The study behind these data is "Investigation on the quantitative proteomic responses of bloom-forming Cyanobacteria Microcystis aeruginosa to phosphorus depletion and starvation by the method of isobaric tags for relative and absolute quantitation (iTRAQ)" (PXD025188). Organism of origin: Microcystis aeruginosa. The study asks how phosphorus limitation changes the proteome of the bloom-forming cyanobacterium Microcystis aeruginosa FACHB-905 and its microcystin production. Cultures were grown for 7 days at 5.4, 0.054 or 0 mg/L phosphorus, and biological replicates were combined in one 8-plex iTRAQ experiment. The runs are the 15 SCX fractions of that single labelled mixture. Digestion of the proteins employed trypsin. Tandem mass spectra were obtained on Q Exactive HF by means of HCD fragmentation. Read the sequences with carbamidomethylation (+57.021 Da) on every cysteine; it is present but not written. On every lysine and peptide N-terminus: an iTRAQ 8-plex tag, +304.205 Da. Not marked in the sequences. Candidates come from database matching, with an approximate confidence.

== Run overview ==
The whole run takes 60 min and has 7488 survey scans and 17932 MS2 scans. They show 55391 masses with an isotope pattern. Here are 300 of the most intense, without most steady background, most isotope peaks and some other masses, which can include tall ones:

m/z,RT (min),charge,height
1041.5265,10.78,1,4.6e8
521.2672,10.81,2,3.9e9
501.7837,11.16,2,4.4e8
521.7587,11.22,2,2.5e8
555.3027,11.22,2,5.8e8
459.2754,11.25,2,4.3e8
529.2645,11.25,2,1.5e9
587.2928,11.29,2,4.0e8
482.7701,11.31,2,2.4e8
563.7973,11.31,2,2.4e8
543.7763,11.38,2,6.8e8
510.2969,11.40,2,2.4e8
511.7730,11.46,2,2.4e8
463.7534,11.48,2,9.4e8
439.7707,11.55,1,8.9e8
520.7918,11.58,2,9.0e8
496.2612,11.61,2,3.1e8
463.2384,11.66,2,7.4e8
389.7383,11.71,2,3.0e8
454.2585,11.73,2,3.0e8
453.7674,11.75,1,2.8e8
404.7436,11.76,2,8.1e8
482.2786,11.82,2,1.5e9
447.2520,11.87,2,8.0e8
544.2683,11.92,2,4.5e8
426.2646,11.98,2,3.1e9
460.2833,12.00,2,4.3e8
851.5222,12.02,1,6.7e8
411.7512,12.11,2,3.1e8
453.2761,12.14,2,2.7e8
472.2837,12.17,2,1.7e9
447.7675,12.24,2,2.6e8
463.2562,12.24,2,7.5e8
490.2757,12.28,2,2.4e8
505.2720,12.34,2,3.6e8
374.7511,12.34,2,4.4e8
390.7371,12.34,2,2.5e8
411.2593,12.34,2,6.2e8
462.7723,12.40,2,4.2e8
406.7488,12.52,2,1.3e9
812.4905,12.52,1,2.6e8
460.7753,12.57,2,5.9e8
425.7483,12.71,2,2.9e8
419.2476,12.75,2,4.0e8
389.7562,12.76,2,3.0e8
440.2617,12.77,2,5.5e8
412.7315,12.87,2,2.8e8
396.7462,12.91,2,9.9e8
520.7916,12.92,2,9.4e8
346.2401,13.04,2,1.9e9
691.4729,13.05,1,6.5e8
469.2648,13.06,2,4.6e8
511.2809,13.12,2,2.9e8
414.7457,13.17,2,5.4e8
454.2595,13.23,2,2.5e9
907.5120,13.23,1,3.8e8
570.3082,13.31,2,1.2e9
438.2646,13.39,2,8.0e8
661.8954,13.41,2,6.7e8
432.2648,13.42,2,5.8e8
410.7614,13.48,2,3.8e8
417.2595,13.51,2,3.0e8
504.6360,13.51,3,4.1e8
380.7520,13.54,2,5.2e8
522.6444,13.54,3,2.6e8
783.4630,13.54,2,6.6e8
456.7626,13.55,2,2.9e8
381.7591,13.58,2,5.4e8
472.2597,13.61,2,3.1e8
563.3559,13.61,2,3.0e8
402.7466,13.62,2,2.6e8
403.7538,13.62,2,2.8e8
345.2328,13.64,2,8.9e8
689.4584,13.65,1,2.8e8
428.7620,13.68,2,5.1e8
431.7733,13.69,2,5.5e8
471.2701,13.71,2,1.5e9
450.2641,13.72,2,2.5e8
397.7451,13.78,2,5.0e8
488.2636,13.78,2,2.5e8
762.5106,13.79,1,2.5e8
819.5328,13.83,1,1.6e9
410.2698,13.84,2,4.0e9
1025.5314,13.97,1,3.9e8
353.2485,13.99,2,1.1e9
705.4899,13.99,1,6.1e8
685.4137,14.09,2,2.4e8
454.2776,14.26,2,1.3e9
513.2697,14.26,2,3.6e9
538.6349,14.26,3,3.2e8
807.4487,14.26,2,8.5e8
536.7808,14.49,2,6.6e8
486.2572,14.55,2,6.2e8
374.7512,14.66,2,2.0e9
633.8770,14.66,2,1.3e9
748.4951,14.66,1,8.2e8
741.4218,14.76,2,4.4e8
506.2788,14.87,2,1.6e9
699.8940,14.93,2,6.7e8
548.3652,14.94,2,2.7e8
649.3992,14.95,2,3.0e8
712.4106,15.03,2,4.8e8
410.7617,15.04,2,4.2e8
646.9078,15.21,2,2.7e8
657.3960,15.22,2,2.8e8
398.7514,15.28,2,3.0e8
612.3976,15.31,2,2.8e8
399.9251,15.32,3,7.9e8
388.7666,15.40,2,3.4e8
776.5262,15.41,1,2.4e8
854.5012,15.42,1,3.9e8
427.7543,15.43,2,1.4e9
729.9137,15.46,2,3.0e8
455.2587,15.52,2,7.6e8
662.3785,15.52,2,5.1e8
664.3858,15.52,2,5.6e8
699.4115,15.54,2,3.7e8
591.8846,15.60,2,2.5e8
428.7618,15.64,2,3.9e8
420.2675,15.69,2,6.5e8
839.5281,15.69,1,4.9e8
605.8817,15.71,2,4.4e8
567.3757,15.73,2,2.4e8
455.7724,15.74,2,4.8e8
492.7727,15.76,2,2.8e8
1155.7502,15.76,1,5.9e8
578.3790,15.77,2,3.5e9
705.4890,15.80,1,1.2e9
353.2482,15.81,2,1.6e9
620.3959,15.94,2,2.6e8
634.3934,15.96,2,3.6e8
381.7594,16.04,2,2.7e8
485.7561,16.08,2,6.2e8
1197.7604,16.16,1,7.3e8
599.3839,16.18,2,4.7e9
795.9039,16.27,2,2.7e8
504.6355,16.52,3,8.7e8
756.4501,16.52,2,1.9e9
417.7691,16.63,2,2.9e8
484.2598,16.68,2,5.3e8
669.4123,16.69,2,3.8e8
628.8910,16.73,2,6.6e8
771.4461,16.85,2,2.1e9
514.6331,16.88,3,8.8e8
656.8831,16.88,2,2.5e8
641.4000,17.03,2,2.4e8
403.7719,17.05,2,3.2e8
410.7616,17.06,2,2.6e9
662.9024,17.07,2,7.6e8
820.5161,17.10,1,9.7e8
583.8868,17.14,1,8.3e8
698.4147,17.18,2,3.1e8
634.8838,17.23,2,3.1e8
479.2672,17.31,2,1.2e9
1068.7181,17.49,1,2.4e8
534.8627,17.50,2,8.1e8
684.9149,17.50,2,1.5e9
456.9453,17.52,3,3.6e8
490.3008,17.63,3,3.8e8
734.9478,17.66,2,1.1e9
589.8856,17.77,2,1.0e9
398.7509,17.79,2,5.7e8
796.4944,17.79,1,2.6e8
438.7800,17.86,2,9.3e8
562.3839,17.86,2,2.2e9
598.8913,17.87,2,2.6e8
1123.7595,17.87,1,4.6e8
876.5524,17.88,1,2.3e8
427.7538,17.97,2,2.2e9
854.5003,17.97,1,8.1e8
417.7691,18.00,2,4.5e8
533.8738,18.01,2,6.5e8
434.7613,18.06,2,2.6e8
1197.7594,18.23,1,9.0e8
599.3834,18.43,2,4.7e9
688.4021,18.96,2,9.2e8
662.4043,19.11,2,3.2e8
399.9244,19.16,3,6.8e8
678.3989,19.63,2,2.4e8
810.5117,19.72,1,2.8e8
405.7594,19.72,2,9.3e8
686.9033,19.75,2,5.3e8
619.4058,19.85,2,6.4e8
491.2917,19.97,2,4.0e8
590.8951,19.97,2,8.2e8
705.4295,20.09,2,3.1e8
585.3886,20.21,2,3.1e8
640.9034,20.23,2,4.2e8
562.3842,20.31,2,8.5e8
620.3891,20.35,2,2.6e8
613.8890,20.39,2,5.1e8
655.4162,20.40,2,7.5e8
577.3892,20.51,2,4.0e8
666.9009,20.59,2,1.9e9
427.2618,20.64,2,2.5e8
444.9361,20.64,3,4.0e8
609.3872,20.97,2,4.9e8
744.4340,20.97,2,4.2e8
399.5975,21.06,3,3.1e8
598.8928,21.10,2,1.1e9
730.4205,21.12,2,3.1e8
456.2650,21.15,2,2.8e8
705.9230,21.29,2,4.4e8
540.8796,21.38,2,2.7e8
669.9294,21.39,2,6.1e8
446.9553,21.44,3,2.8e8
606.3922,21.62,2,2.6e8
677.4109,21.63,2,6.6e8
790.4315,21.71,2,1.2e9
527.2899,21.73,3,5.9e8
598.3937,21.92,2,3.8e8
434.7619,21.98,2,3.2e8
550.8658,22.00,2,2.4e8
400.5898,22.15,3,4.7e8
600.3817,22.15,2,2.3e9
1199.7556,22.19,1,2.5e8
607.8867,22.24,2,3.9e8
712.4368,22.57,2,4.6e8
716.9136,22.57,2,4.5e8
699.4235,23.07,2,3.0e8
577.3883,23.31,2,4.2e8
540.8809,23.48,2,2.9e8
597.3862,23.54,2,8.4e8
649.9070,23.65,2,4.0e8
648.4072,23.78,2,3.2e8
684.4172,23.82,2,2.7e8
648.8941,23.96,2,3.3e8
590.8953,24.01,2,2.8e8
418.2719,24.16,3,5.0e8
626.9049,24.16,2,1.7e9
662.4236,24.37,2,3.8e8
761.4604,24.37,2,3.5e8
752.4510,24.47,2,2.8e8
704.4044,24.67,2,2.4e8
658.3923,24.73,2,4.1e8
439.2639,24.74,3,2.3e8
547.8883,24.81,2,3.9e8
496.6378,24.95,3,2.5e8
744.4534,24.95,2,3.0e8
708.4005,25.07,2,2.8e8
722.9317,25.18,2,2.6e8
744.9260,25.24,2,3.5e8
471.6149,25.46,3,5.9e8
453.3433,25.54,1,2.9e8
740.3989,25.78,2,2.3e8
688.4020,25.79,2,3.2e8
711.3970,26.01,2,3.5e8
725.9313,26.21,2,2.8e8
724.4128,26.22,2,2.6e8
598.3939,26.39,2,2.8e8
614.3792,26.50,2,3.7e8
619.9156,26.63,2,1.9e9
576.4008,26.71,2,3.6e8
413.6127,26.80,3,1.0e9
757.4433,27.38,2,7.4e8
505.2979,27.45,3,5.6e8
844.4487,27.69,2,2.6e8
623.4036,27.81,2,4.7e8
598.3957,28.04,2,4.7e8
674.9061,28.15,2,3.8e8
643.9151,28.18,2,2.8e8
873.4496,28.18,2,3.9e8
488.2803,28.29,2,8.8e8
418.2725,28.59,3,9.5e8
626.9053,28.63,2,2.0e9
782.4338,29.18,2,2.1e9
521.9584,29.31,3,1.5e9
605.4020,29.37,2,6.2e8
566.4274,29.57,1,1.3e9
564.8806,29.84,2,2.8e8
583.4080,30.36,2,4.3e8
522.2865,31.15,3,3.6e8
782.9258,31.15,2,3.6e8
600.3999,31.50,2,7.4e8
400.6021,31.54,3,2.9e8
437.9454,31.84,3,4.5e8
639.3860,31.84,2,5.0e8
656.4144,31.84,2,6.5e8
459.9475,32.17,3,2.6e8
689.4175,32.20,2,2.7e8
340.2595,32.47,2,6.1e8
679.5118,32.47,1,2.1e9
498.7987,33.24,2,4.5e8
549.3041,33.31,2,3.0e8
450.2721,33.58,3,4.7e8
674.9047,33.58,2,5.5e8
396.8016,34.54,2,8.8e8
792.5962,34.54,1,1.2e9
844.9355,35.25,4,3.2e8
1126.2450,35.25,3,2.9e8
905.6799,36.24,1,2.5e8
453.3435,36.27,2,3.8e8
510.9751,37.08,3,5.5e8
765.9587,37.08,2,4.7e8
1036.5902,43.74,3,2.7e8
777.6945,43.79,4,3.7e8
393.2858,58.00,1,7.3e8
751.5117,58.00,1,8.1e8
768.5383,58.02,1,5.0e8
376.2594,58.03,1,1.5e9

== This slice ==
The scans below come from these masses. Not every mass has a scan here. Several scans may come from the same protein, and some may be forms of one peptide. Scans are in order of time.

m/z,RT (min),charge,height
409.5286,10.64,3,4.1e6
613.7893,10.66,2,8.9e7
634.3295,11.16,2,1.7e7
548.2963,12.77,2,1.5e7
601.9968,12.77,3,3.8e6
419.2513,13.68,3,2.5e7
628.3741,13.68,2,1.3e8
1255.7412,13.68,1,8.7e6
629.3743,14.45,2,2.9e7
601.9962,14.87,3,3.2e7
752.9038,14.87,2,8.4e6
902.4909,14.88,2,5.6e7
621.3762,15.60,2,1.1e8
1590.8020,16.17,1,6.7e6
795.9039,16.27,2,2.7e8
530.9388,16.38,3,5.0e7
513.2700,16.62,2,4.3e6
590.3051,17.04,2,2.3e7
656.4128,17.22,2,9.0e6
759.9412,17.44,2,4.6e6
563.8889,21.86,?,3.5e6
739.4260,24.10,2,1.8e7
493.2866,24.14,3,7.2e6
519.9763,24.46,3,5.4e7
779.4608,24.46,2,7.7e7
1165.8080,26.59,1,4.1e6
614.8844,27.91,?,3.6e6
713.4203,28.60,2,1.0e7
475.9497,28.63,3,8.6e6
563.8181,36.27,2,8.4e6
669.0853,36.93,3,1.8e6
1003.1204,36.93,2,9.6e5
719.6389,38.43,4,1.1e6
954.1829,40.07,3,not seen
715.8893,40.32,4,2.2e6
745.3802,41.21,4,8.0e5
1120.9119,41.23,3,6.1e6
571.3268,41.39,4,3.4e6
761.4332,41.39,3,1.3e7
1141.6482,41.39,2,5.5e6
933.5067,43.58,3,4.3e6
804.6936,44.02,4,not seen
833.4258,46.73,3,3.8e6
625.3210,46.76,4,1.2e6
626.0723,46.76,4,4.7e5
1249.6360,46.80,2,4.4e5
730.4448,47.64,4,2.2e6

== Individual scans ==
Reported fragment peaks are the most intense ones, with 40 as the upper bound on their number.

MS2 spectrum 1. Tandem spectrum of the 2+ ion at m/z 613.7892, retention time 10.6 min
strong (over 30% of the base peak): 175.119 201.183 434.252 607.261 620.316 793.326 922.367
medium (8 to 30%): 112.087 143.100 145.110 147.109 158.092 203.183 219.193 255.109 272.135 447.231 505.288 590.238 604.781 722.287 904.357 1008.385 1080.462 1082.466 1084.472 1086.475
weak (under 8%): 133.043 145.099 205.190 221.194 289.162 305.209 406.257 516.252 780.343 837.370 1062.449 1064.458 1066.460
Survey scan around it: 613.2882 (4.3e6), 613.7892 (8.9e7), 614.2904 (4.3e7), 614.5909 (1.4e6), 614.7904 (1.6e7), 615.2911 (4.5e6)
Labelled peaks: 175.119: y1 +R, 289.162: y2 +N, 447.231: y4 +GT, 607.261: y5 +C, 722.287: y6 +D, 793.326: y7 +A, 434.252: b1 +E, 505.288: b2 +A, 620.316: b3 +D, 780.343: b4 +C, 837.370: b5 +G, 158.092: y1-NH3, 272.135: y2-NH3, 590.238: y5-NH3, 406.257: a1, 604.781: precursor-H2O++, 112.087: imm(R-NH3), 133.043: imm(C(cam))
Possible identities:
#1 EADCGTNR: 0.99
Protein: DNA-directed RNA polymerase subunit beta' (rpoC2, B0JGK8)

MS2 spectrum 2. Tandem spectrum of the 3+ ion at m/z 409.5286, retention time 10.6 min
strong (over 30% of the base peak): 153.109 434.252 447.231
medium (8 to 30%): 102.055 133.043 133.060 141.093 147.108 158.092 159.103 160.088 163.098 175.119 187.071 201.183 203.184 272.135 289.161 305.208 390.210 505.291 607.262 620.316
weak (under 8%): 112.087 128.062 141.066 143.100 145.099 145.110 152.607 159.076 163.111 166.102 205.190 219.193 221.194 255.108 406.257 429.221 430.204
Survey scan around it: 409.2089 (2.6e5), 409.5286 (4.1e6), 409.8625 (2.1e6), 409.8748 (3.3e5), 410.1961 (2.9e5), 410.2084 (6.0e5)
The same neutral mass as scan 1, in a different charge state and at about the same time. Recurring here: that scan's b1, b2, b3, y1, y2, y4 and y5.
Labelled peaks: 175.119: y1 +R, 289.161: y2 +N, 390.210: y3 +T, 447.231: y4 +G, 607.262: y5 +C, 434.252: b1 +E, 505.291: b2 +A, 620.316: b3 +D, 158.092: y1-NH3, 272.135: y2-NH3, 429.221: y4-H2O, 430.204: y4-NH3, 406.257: a1, 102.055: imm(E), 112.087: imm(R-NH3), 133.043: imm(C(cam))
Possible identities:
#1 EADCGTNR: 0.99
Protein: DNA-directed RNA polymerase subunit beta' (rpoC2, B0JGK8)

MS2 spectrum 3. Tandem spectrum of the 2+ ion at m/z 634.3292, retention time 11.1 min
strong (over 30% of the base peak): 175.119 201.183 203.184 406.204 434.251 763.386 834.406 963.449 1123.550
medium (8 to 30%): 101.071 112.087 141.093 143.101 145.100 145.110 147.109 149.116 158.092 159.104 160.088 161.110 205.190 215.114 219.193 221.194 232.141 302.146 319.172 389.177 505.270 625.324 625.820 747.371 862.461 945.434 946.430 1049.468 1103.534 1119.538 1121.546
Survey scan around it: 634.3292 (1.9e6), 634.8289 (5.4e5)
Labelled peaks: 175.119: y1 +R, 232.141: y2 +G, 319.172: y3 +S, 406.204: y4 +S, 505.270: y5 +V, 747.371: y7 +NQ, 834.406: y8 +S, 434.251: b1 +E, 763.386: b4 +SNQ, 862.461: b5 +V, 158.092: y1-NH3, 215.114: y2-NH3, 302.146: y3-NH3, 389.177: y4-NH3, 625.324: precursor-H2O++, 625.820: precursor-NH3++, 101.071: imm(Q), 112.087: imm(R-NH3)
Possible identities:
#1 ESNQVSSGR: 0.98
Protein: Lipoprotein (MAE_56780, B0JHT8)

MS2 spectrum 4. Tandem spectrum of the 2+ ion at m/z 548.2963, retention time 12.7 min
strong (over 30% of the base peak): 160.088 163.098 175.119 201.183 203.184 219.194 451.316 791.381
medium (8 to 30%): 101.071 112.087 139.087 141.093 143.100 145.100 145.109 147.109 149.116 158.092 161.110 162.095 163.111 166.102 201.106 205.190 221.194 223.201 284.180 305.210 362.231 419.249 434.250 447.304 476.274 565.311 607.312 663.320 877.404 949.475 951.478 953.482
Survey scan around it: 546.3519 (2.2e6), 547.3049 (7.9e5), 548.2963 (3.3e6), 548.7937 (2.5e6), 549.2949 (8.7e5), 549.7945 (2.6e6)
Labelled peaks: -
Possible identities: not identified

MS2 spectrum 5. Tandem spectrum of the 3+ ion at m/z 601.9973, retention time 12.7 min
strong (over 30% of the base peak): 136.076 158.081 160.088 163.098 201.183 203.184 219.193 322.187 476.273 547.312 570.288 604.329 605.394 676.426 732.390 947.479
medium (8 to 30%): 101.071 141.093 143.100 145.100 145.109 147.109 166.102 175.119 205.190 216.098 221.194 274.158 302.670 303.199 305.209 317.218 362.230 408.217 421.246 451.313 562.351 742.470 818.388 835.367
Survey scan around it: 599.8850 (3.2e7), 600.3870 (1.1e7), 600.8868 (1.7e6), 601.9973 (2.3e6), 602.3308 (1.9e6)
Labelled peaks: 451.313: y1 +K, 362.230: b1 +G, 476.273: b2 +N, 547.312: b3 +A, 604.329: b4 +G, 732.390: b5 +Q, 947.479: b7 +TN, 605.394: y3-H2O, 303.199: y3-H2O++, 676.426: y4-H2O, 101.071: imm(Q), 136.076: imm(Y), 305.209: whole tag
Possible identities:
#1 GNAGQTNYAATK: 0.99
Protein: PHA-specific acetoacetyl-CoA reductase (phaB, B0JWU0)

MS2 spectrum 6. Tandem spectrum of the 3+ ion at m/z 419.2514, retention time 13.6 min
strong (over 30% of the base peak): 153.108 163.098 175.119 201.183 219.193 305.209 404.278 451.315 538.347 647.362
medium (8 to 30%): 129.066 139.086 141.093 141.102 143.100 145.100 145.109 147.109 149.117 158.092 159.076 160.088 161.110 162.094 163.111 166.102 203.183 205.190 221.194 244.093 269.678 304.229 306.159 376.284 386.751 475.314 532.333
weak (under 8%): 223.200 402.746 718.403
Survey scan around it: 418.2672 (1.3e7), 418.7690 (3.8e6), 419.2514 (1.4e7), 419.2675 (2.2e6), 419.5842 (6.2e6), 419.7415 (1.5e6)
Labelled peaks: 451.315: y1 +K, 538.347: y2 +S, 269.678: y2++, 404.278: b1 +V, 475.314: b2 +A, 532.333: b3 +G, 647.362: b4 +D, 718.403: b5 +A, 376.284: a1, 244.093: AGD internal, 305.209: whole tag
Possible identities:
#1 VAGDASK: 0.90
Protein: Superoxide dismutase (sodB, B0JGF5)

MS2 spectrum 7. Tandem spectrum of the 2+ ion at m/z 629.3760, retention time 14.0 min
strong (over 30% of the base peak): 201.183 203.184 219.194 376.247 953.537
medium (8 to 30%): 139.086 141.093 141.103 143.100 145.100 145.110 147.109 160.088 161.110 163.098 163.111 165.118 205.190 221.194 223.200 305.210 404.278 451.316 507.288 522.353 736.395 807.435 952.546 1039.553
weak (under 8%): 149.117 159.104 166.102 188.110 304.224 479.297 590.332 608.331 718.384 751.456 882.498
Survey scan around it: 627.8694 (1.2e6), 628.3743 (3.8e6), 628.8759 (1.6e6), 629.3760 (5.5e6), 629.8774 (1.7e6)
Labelled peaks: -
Possible identities: no confident match

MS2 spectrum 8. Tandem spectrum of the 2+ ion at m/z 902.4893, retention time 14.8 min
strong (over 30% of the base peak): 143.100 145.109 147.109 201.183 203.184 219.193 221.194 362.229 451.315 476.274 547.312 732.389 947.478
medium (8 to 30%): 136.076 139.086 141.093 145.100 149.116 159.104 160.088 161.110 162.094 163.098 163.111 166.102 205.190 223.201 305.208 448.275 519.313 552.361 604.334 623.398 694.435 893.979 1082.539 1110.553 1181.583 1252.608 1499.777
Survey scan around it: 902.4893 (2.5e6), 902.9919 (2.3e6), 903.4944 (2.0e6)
Same neutral mass as scan 5, in a different charge state, but 2 min later. Recurring here: scan 5's b1, b2, b3, b4, b5, b7 and y1.
Labelled peaks: 451.315: y1 +K, 552.361: y2 +T, 623.398: y3 +A, 694.435: y4 +A, 362.229: b1 +G, 476.274: b2 +N, 547.312: b3 +A, 604.334: b4 +G, 732.389: b5 +Q, 947.478: b7 +TN, 1181.583: b9 +YA, 1252.608: b10 +A, 448.275: a2, 519.313: a3, 893.979: precursor-NH3++, 136.076: imm(Y), 305.208: whole tag
Possible identities:
#1 GNAGQTNYAATK: 0.99
Protein: PHA-specific acetoacetyl-CoA reductase (phaB, B0JWU0)

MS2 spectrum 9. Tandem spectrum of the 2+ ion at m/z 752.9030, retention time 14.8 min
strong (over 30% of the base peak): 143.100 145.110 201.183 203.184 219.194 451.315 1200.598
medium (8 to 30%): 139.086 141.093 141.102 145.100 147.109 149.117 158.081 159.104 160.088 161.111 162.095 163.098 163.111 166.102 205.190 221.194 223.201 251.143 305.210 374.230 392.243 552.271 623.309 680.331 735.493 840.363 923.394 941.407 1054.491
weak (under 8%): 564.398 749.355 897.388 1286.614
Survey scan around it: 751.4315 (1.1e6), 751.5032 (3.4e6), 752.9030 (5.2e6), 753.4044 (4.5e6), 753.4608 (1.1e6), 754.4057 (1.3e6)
Labelled peaks: 451.315: y1 +K, 564.398: y2 +I, 392.243: b1 +S, 552.271: b2 +C, 623.309: b3 +A, 680.331: b4 +G, 840.363: b5 +C, 941.407: b6 +T, 1054.491: b7 +I, 923.394: b6-H2O, 305.210: whole tag
Possible identities:
#1 SCAGCTIK: 0.99
Protein: Aconitate hydratase B (MAE_61240, B0JK92)

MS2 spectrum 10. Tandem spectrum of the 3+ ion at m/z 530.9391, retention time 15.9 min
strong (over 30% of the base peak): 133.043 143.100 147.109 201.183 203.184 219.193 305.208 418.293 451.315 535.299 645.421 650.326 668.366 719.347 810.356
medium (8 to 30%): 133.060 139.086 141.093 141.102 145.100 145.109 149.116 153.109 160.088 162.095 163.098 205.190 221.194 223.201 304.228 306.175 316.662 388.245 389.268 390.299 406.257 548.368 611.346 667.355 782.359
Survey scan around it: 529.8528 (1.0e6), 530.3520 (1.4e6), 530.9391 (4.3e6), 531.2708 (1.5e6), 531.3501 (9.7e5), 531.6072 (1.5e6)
Labelled peaks: 451.315: y1 +K, 611.346: y2 +C, 306.175: y2++, 668.366: y3 +G, 406.257: b1 +T, 535.299: b2 +E, 650.326: b3 +D, 810.356: b4 +C, 782.359: a4, 133.043: imm(C(cam)), 305.208: whole tag
Possible identities:
#1 TEDCIGCK: 0.99
Protein: Photosystem I iron-sulfur center (psaC, B0JJ37)

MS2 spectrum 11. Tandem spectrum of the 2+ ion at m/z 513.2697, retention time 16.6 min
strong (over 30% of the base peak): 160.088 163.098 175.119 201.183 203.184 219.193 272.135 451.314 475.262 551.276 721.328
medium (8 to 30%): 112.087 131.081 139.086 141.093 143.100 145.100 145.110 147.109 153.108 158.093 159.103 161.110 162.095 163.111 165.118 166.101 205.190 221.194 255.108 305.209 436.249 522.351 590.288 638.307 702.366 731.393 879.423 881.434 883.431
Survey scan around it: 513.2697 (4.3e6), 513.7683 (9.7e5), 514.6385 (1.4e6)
Labelled peaks: -
Possible identities: no confident match

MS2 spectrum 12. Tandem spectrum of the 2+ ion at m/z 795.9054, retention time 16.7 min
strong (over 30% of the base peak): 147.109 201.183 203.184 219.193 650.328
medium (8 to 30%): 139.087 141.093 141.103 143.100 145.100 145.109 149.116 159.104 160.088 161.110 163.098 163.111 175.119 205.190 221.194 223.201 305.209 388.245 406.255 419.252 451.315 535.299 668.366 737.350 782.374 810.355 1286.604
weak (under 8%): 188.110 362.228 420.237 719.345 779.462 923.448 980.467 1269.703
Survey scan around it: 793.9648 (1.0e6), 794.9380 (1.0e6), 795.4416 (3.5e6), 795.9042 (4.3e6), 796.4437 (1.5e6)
The same neutral mass as scan 10, in a different charge state. The peaks in common include scan 10's b1, b2, b3, b4, y1 and y3.
Labelled peaks: 451.315: y1 +K, 668.366: y3 +GC, 406.255: b1 +T, 535.299: b2 +E, 650.328: b3 +D, 810.355: b4 +C, 923.448: b5 +I, 980.467: b6 +G, 305.209: whole tag
Possible identities:
#1 TEDCIGCK: 0.99
Protein: Photosystem I iron-sulfur center (psaC, B0JJ37)

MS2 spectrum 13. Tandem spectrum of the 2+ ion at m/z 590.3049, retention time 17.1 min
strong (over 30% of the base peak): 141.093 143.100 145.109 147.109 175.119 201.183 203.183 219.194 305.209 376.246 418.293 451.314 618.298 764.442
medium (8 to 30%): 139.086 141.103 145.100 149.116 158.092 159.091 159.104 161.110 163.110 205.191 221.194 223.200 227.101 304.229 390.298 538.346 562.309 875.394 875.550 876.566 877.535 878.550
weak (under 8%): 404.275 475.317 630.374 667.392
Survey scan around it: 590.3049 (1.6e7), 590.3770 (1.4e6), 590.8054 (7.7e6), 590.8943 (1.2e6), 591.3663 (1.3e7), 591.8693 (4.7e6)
Labelled peaks: 175.119: y1 +R, 618.298: y4 +WQE, 376.246: b1 +A, 562.309: b3 +AD, 158.092: y1-NH3, 159.091: imm(W)
Possible identities:
#1 AADWQER: 0.80
Protein: NAD(P)H-quinone oxidoreductase subunit J (ndhJ, B0JSV6), if the peptide is right

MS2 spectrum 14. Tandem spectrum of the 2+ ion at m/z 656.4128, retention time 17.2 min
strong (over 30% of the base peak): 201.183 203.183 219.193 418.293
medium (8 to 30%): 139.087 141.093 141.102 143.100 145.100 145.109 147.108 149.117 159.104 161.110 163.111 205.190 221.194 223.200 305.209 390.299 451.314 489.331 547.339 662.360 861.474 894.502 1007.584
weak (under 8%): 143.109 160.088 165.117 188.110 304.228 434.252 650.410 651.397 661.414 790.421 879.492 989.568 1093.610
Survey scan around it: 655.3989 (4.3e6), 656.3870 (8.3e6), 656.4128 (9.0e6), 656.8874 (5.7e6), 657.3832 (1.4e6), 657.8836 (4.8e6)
Labelled peaks: 451.314: y1 +K, 651.397: y3 +AE, 894.502: y6 +ATA, 418.293: b1 +I, 489.331: b2 +A, 661.414: b4 +TA, 390.299: a1, 305.209: whole tag
Possible identities:
#1 IATAAEK: 0.30
#2 LATAAEK: 0.10
Protein: Sulfate adenylyltransferase (sat, B0JW81), if the peptide is right

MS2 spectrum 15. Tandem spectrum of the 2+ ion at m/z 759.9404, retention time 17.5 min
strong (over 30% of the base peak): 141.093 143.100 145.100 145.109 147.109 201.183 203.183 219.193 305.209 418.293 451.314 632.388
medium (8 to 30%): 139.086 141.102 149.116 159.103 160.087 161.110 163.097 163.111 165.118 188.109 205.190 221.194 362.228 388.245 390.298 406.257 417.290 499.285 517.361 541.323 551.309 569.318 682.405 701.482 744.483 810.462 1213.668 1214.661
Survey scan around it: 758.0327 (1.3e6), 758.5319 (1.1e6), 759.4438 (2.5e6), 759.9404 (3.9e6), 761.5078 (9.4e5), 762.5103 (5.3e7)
Labelled peaks: 451.314: y1 +K, 406.257: b1 +T, 569.318: b2 +Y, 682.405: b3 +I, 810.462: b4 +Q, 551.309: b2-H2O, 541.323: a2, 305.209: whole tag
Possible identities:
#1 TYIQEQK picked at isotope +1: 0.65
Protein: ABC-transporter ATP-binding protein (MAE_45960, B0JUH0), if the peptide is right

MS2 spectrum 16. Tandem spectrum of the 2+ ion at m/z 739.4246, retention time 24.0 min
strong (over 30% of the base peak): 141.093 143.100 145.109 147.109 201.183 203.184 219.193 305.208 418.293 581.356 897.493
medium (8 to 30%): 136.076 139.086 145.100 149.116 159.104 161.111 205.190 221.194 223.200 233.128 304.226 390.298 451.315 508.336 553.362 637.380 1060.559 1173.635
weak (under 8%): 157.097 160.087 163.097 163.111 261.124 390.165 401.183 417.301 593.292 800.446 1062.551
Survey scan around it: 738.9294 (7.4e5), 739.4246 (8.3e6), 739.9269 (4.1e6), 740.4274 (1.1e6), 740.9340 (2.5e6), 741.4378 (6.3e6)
Labelled peaks: 451.315: y1 +K, 508.336: y2 +G, 637.380: y3 +E, 800.446: y4 +Y, 897.493: y5 +P, 1060.559: y6 +Y, 418.293: b1 +I, 581.356: b2 +Y, 390.298: a1, 553.362: a2, 390.165: PYE internal, 136.076: imm(Y), 305.208: whole tag
Possible identities:
#1 IYPYEGK: 0.99
Protein: Aconitate hydratase B (MAE_61240, B0JK92)

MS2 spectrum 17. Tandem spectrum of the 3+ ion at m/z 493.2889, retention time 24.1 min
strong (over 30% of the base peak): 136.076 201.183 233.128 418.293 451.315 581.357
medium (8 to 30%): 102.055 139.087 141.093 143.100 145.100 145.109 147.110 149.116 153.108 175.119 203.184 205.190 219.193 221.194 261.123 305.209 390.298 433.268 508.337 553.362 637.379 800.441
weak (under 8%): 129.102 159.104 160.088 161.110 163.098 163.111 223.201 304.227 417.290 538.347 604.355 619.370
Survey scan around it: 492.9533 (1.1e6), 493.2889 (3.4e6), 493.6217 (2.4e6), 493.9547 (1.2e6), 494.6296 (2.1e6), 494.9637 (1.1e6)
The same neutral mass as scan 16, at another charge and at about the same time. The peaks in common include that scan's b1, b2, y1, y2, y3 and y4.
Labelled peaks: 451.315: y1 +K, 508.337: y2 +G, 637.379: y3 +E, 800.441: y4 +Y, 418.293: b1 +I, 581.357: b2 +Y, 619.370: y3-H2O, 390.298: a1, 553.362: a2, 233.128: YP-CO internal, 261.123: YP internal, 102.055: imm(E), 136.076: imm(Y), 305.209: whole tag
Possible identities:
#1 IYPYEGK: 0.99
Protein: Aconitate hydratase B (MAE_61240, B0JK92)

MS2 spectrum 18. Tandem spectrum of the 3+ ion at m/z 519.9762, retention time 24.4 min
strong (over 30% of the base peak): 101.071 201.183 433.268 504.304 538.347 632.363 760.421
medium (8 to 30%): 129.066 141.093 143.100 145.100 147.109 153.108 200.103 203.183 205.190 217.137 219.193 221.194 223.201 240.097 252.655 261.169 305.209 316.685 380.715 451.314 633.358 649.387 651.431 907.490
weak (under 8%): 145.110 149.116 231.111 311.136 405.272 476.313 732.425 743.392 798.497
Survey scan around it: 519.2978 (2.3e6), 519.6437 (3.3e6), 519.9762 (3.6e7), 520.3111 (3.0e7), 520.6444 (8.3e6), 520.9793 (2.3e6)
Labelled peaks: 451.314: y1 +K, 538.347: y2 +S, 651.431: y3 +L, 798.497: y4 +F, 433.268: b1 +Q, 504.304: b2 +A, 632.363: b3 +Q, 760.421: b4 +Q, 907.490: b5 +F, 743.392: b4-NH3, 405.272: a1, 476.313: a2, 732.425: a4, 200.103: AQ internal, 101.071: imm(Q), 305.209: whole tag
Possible identities:
#1 QAQQFLSK: 0.99
Protein: Photosystem II reaction center protein Y (psbY, B0JKN9)

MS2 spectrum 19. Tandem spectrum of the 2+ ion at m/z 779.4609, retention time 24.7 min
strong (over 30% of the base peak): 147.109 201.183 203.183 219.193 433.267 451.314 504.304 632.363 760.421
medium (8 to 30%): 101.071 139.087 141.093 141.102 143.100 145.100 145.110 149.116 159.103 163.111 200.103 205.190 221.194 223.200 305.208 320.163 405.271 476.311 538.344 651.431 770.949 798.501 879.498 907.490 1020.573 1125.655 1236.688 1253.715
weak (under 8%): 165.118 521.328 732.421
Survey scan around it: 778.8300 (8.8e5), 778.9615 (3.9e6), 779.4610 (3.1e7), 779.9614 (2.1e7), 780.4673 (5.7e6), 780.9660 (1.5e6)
The same neutral mass as scan 18, in a different charge state and at about the same time. Shared peaks include that scan's b2, b3, b4, b5, y1, y2, y3 and y4.
Labelled peaks: 451.314: y1 +K, 538.344: y2 +S, 651.431: y3 +L, 798.501: y4 +F, 1125.655: y7 +AQQ, 433.267: b1 +Q, 504.304: b2 +A, 632.363: b3 +Q, 760.421: b4 +Q, 907.490: b5 +F, 1020.573: b6 +L, 521.328: y2-NH3, 405.271: a1, 476.311: a2, 879.498: a5, 770.949: precursor-NH3++, 200.103: AQ internal, 101.071: imm(Q)
Possible identities:
#1 QAQQFLSK: 0.99
Protein: Photosystem II reaction center protein Y (psbY, B0JKN9)

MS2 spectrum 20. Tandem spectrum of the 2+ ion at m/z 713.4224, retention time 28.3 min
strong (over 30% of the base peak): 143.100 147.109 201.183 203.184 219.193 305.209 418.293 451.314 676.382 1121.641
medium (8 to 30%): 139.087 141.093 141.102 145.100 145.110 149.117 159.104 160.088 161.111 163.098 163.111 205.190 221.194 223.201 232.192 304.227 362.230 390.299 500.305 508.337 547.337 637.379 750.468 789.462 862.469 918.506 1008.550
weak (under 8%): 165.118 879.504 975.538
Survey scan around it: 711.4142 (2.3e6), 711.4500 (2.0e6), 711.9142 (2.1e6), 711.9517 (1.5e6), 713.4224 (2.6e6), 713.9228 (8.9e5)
Labelled peaks: 451.314: y1 +K, 508.337: y2 +G, 637.379: y3 +E, 750.468: y4 +L, 879.504: y5 +E, 1008.550: y6 +E, 418.293: b1 +I, 547.337: b2 +E, 676.382: b3 +E, 789.462: b4 +L, 918.506: b5 +E, 975.538: b6 +G, 862.469: y5-NH3, 390.299: a1, 305.209: whole tag
Possible identities:
#1 IEELEGK: 0.95
Protein: Gas vesicle protein (gvpW, B0JPL8)

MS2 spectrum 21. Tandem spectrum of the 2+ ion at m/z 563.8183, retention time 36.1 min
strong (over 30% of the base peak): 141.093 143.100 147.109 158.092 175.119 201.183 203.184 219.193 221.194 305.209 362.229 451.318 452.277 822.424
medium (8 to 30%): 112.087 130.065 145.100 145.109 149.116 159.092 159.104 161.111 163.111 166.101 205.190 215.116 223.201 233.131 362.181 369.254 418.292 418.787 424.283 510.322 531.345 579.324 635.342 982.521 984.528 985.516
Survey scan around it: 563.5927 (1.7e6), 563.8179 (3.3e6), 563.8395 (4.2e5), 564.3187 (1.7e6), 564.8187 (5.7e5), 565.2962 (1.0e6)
Labelled peaks: 175.119: y1 +R, 579.324: y5, 362.229: b1 +G, 635.342: b3 +WS, 158.092: y1-NH3, 215.116: y2-NH3, 362.181: y3-NH3, 112.087: imm(R-NH3), 159.092: imm(W)
Possible identities:
#1 GWSLFGR: 0.95
Protein: Carrier domain-containing protein (MAE_22960, B0JGB3)

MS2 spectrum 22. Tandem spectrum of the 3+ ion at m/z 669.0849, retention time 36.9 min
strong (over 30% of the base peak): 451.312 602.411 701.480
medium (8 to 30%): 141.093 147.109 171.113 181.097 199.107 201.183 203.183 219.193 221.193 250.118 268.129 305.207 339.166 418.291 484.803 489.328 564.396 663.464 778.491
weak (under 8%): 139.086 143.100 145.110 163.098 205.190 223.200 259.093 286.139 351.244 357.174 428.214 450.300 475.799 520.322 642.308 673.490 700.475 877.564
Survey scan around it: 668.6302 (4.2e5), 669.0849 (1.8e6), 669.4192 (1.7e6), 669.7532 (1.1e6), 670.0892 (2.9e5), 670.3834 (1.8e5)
Labelled peaks: 451.312: y1 +K, 564.396: y2 +I, 663.464: y3 +V, 778.491: y4 +D, 877.564: y5 +V, 418.291: b1 +I, 489.328: b2 +A, 602.411: b3 +L, 701.480: b4 +V, 171.113: AV internal, 181.097: PT-H2O internal, 199.107: PT internal, 268.129: PTS-H2O internal, 286.139: PTS internal, 357.174: PTSA internal, 305.207: whole tag
Possible identities:
#1 IALVPTSAAVDVIK: 0.99
Protein: Extracellular solute-binding protein (MAE_36300, B0JNM2)

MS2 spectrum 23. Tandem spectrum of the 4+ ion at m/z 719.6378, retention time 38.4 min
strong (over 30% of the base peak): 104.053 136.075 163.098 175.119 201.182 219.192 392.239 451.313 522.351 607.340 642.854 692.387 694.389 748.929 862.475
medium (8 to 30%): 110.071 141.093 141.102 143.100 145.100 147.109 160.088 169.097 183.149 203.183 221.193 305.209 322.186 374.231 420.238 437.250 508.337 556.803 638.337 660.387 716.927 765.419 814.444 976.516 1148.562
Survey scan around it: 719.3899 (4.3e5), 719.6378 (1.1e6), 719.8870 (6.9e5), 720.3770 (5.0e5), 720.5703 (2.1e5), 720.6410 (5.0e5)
Labelled peaks: 175.119: y1 +R, 437.250: y3 +YV, 694.389: y6 +SAV, 765.419: y7 +A, 862.475: y8 +P, 976.516: y9 +N, 1148.562: y11 +GD, 392.239: b1 +S, 607.340: b9++, 642.854: b10++ +A, 692.387: b11++ +V, 748.929: b12++ +L, 814.444: b13++ +M, 141.102: PA-CO internal, 169.097: PA internal, 104.053: imm(M), 136.075: imm(Y), 305.209: whole tag
Possible identities:
#1 SPM(ox)GRPPGLAVLMVGDNPASAVYVR picked at isotope +1: 0.95
Protein: Bifunctional protein FolD (folD, B0JUP8)

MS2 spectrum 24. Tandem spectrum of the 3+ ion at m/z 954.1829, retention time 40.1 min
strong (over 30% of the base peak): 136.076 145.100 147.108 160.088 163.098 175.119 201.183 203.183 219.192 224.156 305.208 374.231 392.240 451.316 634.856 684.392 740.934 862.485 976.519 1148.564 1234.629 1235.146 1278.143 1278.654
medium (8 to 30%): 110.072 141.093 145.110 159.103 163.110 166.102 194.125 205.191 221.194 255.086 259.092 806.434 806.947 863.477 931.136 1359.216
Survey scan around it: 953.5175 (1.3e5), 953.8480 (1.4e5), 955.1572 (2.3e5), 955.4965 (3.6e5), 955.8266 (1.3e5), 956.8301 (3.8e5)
Labelled peaks: 175.119: y1 +R, 862.485: y8, 976.519: y9 +N, 1148.564: y11 +GD, 392.240: b1 +S, 634.856: b10++, 684.392: b11++ +V, 740.934: b12++ +L, 136.076: imm(Y)
Possible identities:
#1 SPMGRPPGLAVLMVGDNPASAVYVR picked at isotope +2: 0.90
Protein: Bifunctional protein FolD (folD, B0JUP8)

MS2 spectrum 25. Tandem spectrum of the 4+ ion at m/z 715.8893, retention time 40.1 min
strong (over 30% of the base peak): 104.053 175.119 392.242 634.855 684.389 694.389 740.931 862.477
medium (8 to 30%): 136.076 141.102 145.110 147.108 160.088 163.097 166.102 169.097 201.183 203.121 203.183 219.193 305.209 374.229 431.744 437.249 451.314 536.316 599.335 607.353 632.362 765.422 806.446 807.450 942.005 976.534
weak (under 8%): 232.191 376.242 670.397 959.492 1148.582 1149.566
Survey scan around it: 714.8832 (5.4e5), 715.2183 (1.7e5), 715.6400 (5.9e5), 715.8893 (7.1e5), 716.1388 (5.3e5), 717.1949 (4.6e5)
Labelled peaks: 175.119: y1 +R, 437.249: y3 +YV, 536.316: y4 +V, 607.353: y5 +A, 694.389: y6 +S, 765.422: y7 +A, 862.477: y8 +P, 431.744: y8++, 976.534: y9 +N, 1148.582: y11 +GD, 392.242: b1 +S, 599.335: b9++, 634.855: b10++ +A, 684.389: b11++ +V, 740.931: b12++ +L, 806.446: b13++ +M, 942.005: b16++ +VGD, 959.492: y9-NH3, 141.102: PA-CO internal, 169.097: PA internal, 104.053: imm(M), 136.076: imm(Y), 305.209: whole tag
Possible identities:
#1 SPMGRPPGLAVLMVGDNPASAVYVR picked at isotope +2: 0.98
Protein: Bifunctional protein FolD (folD, B0JUP8)

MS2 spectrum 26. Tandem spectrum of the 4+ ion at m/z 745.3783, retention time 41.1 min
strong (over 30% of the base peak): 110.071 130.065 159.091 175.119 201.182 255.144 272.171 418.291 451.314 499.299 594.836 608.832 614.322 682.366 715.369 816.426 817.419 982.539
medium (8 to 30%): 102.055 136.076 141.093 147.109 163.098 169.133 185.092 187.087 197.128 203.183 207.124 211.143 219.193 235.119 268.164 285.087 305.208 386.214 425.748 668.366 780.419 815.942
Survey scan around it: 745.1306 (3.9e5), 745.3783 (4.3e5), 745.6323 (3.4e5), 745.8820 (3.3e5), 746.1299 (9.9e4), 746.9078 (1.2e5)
Labelled peaks: 175.119: y1 +R, 272.171: y2 +P, 386.214: y3 +N, 499.299: y4 +L, 614.322: y5 +D, 715.369: y6 +T, 816.426: y7 +T, 418.291: b1 +L, 982.539: b6, 608.832: b8++ +PH, 682.366: b9++ +F, 780.419: b11++ +PV, 815.942: b12++ +A, 255.144: y2-NH3, 169.133: PV-CO internal, 197.128: PV internal, 207.124: PH-CO internal, 235.119: PH internal, 268.164: PVA internal, 102.055: imm(E), 110.071: imm(H), 159.091: imm(W)
Possible identities:
#1 LTTFTNPHFPVAWDTETTDLNPR picked at isotope +1: 0.99
Protein: DNA polymerase I (polA, B0JWF3)

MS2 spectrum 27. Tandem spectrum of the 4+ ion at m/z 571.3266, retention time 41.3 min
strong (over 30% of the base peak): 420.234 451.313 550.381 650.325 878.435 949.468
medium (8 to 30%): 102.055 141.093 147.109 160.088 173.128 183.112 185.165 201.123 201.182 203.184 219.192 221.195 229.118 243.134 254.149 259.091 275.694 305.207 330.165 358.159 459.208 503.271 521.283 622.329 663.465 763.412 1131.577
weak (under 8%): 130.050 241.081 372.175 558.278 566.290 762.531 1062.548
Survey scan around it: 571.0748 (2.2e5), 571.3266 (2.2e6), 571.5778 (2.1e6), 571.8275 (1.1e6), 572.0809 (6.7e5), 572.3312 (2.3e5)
Labelled peaks: 451.313: y1 +K, 550.381: y2 +V, 275.694: y2++, 663.465: y3 +I, 762.531: y4 +V, 420.234: b1 +D, 521.283: b2 +T, 650.325: b3 +E, 763.412: b4 +L, 878.435: b5 +D, 949.468: b6 +A, 1062.548: b7 +L, 503.271: b2-H2O, 1131.577: b8-H2O, 622.329: a3, 173.128: LS-CO internal, 183.112: LS-H2O internal, 201.123: LS internal, 229.118: LD internal, 241.081: EE-H2O internal, 243.134: EL internal, 259.091: EE internal, 330.165: SLE internal, 358.159: ELD internal, 372.175: LEE internal, 102.055: imm(E), 305.207: whole tag
Possible identities:
#1 DTELDALSLEEVIVK: 0.99
Protein: Superoxide dismutase (sodB, B0JGF5)

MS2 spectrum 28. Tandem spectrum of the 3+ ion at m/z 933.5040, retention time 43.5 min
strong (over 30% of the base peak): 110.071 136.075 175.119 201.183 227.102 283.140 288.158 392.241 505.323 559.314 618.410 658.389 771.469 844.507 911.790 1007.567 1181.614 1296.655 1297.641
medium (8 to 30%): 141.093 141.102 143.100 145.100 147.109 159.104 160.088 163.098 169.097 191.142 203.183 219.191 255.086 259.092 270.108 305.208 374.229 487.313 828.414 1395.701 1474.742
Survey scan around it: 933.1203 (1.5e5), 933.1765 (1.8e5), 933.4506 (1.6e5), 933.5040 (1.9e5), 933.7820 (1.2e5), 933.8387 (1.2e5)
Labelled peaks: 175.119: y1 +R, 559.314: y5, 658.389: y6 +V, 771.469: y7 +I, 1181.614: y11, 1296.655: y12 +D, 1395.701: y13 +V, 392.241: b1 +S, 505.323: b2 +I, 618.410: b3 +L, 844.507: b5 +PE, 1007.567: b6 +Y, 487.313: b2-H2O, 141.102: PA-CO internal, 169.097: PA internal, 227.102: PE internal, 110.071: imm(H), 136.075: imm(Y)
Possible identities:
#1 SILPEYPADIVDGSEHIVALAER: 0.99
Protein: DNA-binding ferritin-like protein (MAE_62840, B0JLA7)

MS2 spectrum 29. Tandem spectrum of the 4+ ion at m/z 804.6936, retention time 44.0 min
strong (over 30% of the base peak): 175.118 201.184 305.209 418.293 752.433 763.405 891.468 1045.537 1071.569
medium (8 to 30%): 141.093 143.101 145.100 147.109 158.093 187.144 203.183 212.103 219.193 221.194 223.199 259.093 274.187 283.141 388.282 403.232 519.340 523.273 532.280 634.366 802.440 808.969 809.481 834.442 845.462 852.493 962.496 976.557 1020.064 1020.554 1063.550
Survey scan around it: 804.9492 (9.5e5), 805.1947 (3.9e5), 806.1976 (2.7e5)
Labelled peaks: 175.118: y1 +R, 274.187: y2 +V, 403.232: y3 +E, 845.462: y7, 1071.569: y9 +PE, 752.433: y10++ +K, 808.969: y11++ +L, 852.493: y12++ +S, 976.557: y14++ +TF, 1020.064: y15++ +S, 418.293: b1 +I, 519.340: b2 +T, 634.366: b3 +N(deam), 763.405: b4 +E, 834.442: b5 +A, 891.468: b6 +G, 962.496: b7 +A, 1063.550: b8 +T, 158.093: y1-NH3, 1045.537: b8-H2O, 305.209: whole tag
Possible identities:
#1 ITN(deam)EAGATISTFSLKPETILDEVR picked at isotope +1: 0.90
Protein: Aconitate hydratase B (MAE_61240, B0JK92)

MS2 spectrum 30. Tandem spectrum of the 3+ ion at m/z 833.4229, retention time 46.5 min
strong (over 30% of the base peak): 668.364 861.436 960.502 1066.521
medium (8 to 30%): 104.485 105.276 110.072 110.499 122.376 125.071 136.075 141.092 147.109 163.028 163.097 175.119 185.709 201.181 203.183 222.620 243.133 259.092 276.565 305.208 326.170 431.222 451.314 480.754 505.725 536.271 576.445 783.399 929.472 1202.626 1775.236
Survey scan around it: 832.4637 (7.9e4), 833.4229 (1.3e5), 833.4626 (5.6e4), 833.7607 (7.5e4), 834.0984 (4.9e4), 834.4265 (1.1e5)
Labelled peaks: 451.314: y1 +K, 668.364: y3 +GC, 783.399: y4 +D, 1066.521: y6 +PW, 536.271: b2 +AC, 861.436: b5 +PLD, 960.502: b6 +V, 1202.626: b8 +LE, 326.170: y3-NH3++, 243.133: LE internal, 305.208: whole tag
Possible identities:
#1 ACPLDVLEMVPWDGCK: 0.99
Protein: Photosystem I iron-sulfur center (psaC, B0JJ37)

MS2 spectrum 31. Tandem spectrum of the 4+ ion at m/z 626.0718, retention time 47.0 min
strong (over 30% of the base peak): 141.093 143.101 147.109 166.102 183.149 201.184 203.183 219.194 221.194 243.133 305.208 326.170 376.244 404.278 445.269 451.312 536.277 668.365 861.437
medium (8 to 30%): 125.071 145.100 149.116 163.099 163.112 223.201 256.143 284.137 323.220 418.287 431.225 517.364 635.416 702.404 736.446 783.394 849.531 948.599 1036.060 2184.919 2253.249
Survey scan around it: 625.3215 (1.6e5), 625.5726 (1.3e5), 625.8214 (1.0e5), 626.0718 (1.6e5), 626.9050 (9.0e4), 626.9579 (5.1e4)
Labelled peaks: 451.312: y1 +K, 668.365: y3 +GC, 783.394: y4 +D, 376.244: b1 +A, 536.277: b2 +C, 861.437: b5 +PLD, 326.170: y3-NH3++, 305.208: whole tag
Possible identities:
#1 ACPLDVLEMVPWDGCK picked at isotope +3: 0.90
Protein: Photosystem I iron-sulfur center (psaC, B0JJ37)

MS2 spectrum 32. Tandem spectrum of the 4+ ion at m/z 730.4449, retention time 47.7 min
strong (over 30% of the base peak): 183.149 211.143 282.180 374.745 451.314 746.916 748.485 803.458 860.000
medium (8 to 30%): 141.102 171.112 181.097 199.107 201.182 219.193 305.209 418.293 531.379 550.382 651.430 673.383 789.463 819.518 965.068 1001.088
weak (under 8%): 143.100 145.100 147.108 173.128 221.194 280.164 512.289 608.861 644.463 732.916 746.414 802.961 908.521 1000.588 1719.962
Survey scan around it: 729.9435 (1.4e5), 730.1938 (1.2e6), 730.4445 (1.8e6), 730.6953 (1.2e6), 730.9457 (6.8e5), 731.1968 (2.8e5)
Labelled peaks: 451.314: y1 +K, 550.382: y2 +V, 651.430: y3 +T, 748.485: y4 +P, 374.745: y4++, 819.518: y5 +A, 418.293: b1 +L, 531.379: b2 +L, 644.463: b3 +I, 608.861: b8++, 673.383: b9++ +E, 746.916: b10++ +F, 803.458: b11++ +I, 860.000: b12++ +L, 908.521: b13++ +P, 965.068: b14++ +L, 1000.588: b15++ +A, 171.112: AV internal, 181.097: PT-H2O internal, 183.149: LP-CO internal, 199.107: PT internal, 211.143: LP internal, 282.180: PLA internal, 305.209: whole tag, 1001.088: b15++ iso1
Possible identities:
#1 LLIVSDRDEFILPLAVAPTVK picked at isotope +1: 0.99
Protein: DNA-directed RNA polymerase subunit beta' (rpoC2, B0JGK8)

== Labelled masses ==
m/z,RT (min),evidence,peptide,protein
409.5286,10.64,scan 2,EADCGTNR,rpoC2
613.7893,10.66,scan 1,EADCGTNR,rpoC2
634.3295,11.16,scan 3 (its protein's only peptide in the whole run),ESNQVSSGR,Lipoprotein (B0JHT8) (rests on one peptide)
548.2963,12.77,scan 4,unlabelled,-
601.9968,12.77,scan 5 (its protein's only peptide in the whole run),GNAGQTNYAATK,phaB (rests on one peptide)
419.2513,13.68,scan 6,VAGDASK,sodB
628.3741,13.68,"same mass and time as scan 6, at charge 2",VAGDASK,sodB
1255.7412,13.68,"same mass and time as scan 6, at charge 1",VAGDASK,sodB
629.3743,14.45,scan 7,unlabelled,-
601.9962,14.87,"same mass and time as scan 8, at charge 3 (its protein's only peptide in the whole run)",GNAGQTNYAATK,phaB (rests on one peptide)
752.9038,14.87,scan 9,SCAGCTIK,Aconitate hydratase B (B0JK92)
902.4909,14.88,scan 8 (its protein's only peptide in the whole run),GNAGQTNYAATK,phaB (rests on one peptide)
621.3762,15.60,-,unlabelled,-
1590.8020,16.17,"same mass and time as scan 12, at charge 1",TEDCIGCK,psaC
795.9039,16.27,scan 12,TEDCIGCK,psaC
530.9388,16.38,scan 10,TEDCIGCK,psaC
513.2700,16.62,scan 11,unlabelled,-
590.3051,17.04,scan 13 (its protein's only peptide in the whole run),AADWQER (uncertain),"ndhJ, if the peptide is right (rests on one peptide)"
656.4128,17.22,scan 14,IATAAEK (only a guess),"sat, if the peptide is right"
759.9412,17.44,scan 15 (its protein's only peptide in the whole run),TYIQEQK picked at isotope +1 (uncertain),"ABC-transporter ATP-binding protein (B0JUH0), if the peptide is right (rests on one peptide)"
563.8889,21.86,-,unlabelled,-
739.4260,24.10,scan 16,IYPYEGK,Aconitate hydratase B (B0JK92)
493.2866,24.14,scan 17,IYPYEGK,Aconitate hydratase B (B0JK92)
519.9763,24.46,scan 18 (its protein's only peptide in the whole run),QAQQFLSK,psbY (rests on one peptide)
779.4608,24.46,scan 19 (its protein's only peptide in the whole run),QAQQFLSK,psbY (rests on one peptide)
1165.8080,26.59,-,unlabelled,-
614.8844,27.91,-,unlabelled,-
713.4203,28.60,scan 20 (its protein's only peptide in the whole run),IEELEGK,gvpW (rests on one peptide)
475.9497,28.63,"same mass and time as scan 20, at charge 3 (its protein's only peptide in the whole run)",IEELEGK,gvpW (rests on one peptide)
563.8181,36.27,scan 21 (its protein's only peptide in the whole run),GWSLFGR,Carrier domain-containing protein (B0JGB3) (rests on one peptide)
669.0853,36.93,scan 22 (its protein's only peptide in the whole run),IALVPTSAAVDVIK,Extracellular solute-binding protein (B0JNM2) (rests on one peptide)
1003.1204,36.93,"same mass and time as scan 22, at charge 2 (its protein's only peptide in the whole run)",IALVPTSAAVDVIK,Extracellular solute-binding protein (B0JNM2) (rests on one peptide)
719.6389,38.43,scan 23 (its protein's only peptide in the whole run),SPM(ox)GRPPGLAVLMVGDNPASAVYVR picked at isotope +1,folD (rests on one peptide)
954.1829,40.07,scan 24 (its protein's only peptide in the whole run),SPMGRPPGLAVLMVGDNPASAVYVR picked at isotope +2,folD (rests on one peptide)
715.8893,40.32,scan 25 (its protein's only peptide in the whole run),SPMGRPPGLAVLMVGDNPASAVYVR picked at isotope +2,folD (rests on one peptide)
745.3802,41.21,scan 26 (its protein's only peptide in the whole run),LTTFTNPHFPVAWDTETTDLNPR picked at isotope +1,polA (rests on one peptide)
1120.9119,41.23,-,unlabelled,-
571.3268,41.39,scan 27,DTELDALSLEEVIVK,sodB
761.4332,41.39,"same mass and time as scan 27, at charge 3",DTELDALSLEEVIVK,sodB
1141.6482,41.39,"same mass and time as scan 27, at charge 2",DTELDALSLEEVIVK,sodB
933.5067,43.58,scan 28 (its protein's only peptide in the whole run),SILPEYPADIVDGSEHIVALAER,DNA-binding ferritin-like protein (B0JLA7) (rests on one peptide)
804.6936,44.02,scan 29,ITN(deam)EAGATISTFSLKPETILDEVR picked at isotope +1,Aconitate hydratase B (B0JK92)
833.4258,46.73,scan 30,ACPLDVLEMVPWDGCK,psaC
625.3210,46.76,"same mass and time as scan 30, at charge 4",ACPLDVLEMVPWDGCK,psaC
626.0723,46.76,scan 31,ACPLDVLEMVPWDGCK picked at isotope +3,psaC
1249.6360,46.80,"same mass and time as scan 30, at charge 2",ACPLDVLEMVPWDGCK,psaC
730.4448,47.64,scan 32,LLIVSDRDEFILPLAVAPTVK picked at isotope +1,rpoC2

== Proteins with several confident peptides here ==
- Scans 1, 2 and 32: 2 peptides of DNA-directed RNA polymerase subunit beta' (rpoC2, B0JGK8). These scans cover residues 210-217 and 880-900 of its 1334 residues.
- Scans 6 and 27: 2 peptides of Superoxide dismutase (sodB, B0JGF5). These scans cover residues 45-66 of its 199 residues.
- Scans 9, 16, 17 and 29: 3 peptides of Aconitate hydratase B (MAE_61240, B0JK92). These scans cover residues 300-330 and 593-600 of its 869 residues.
- Scans 10, 12, 30 and 31: 2 peptides of Photosystem I iron-sulfur center (psaC, B0JJ37). These scans cover residues 20-35 and 45-52 of its 81 residues.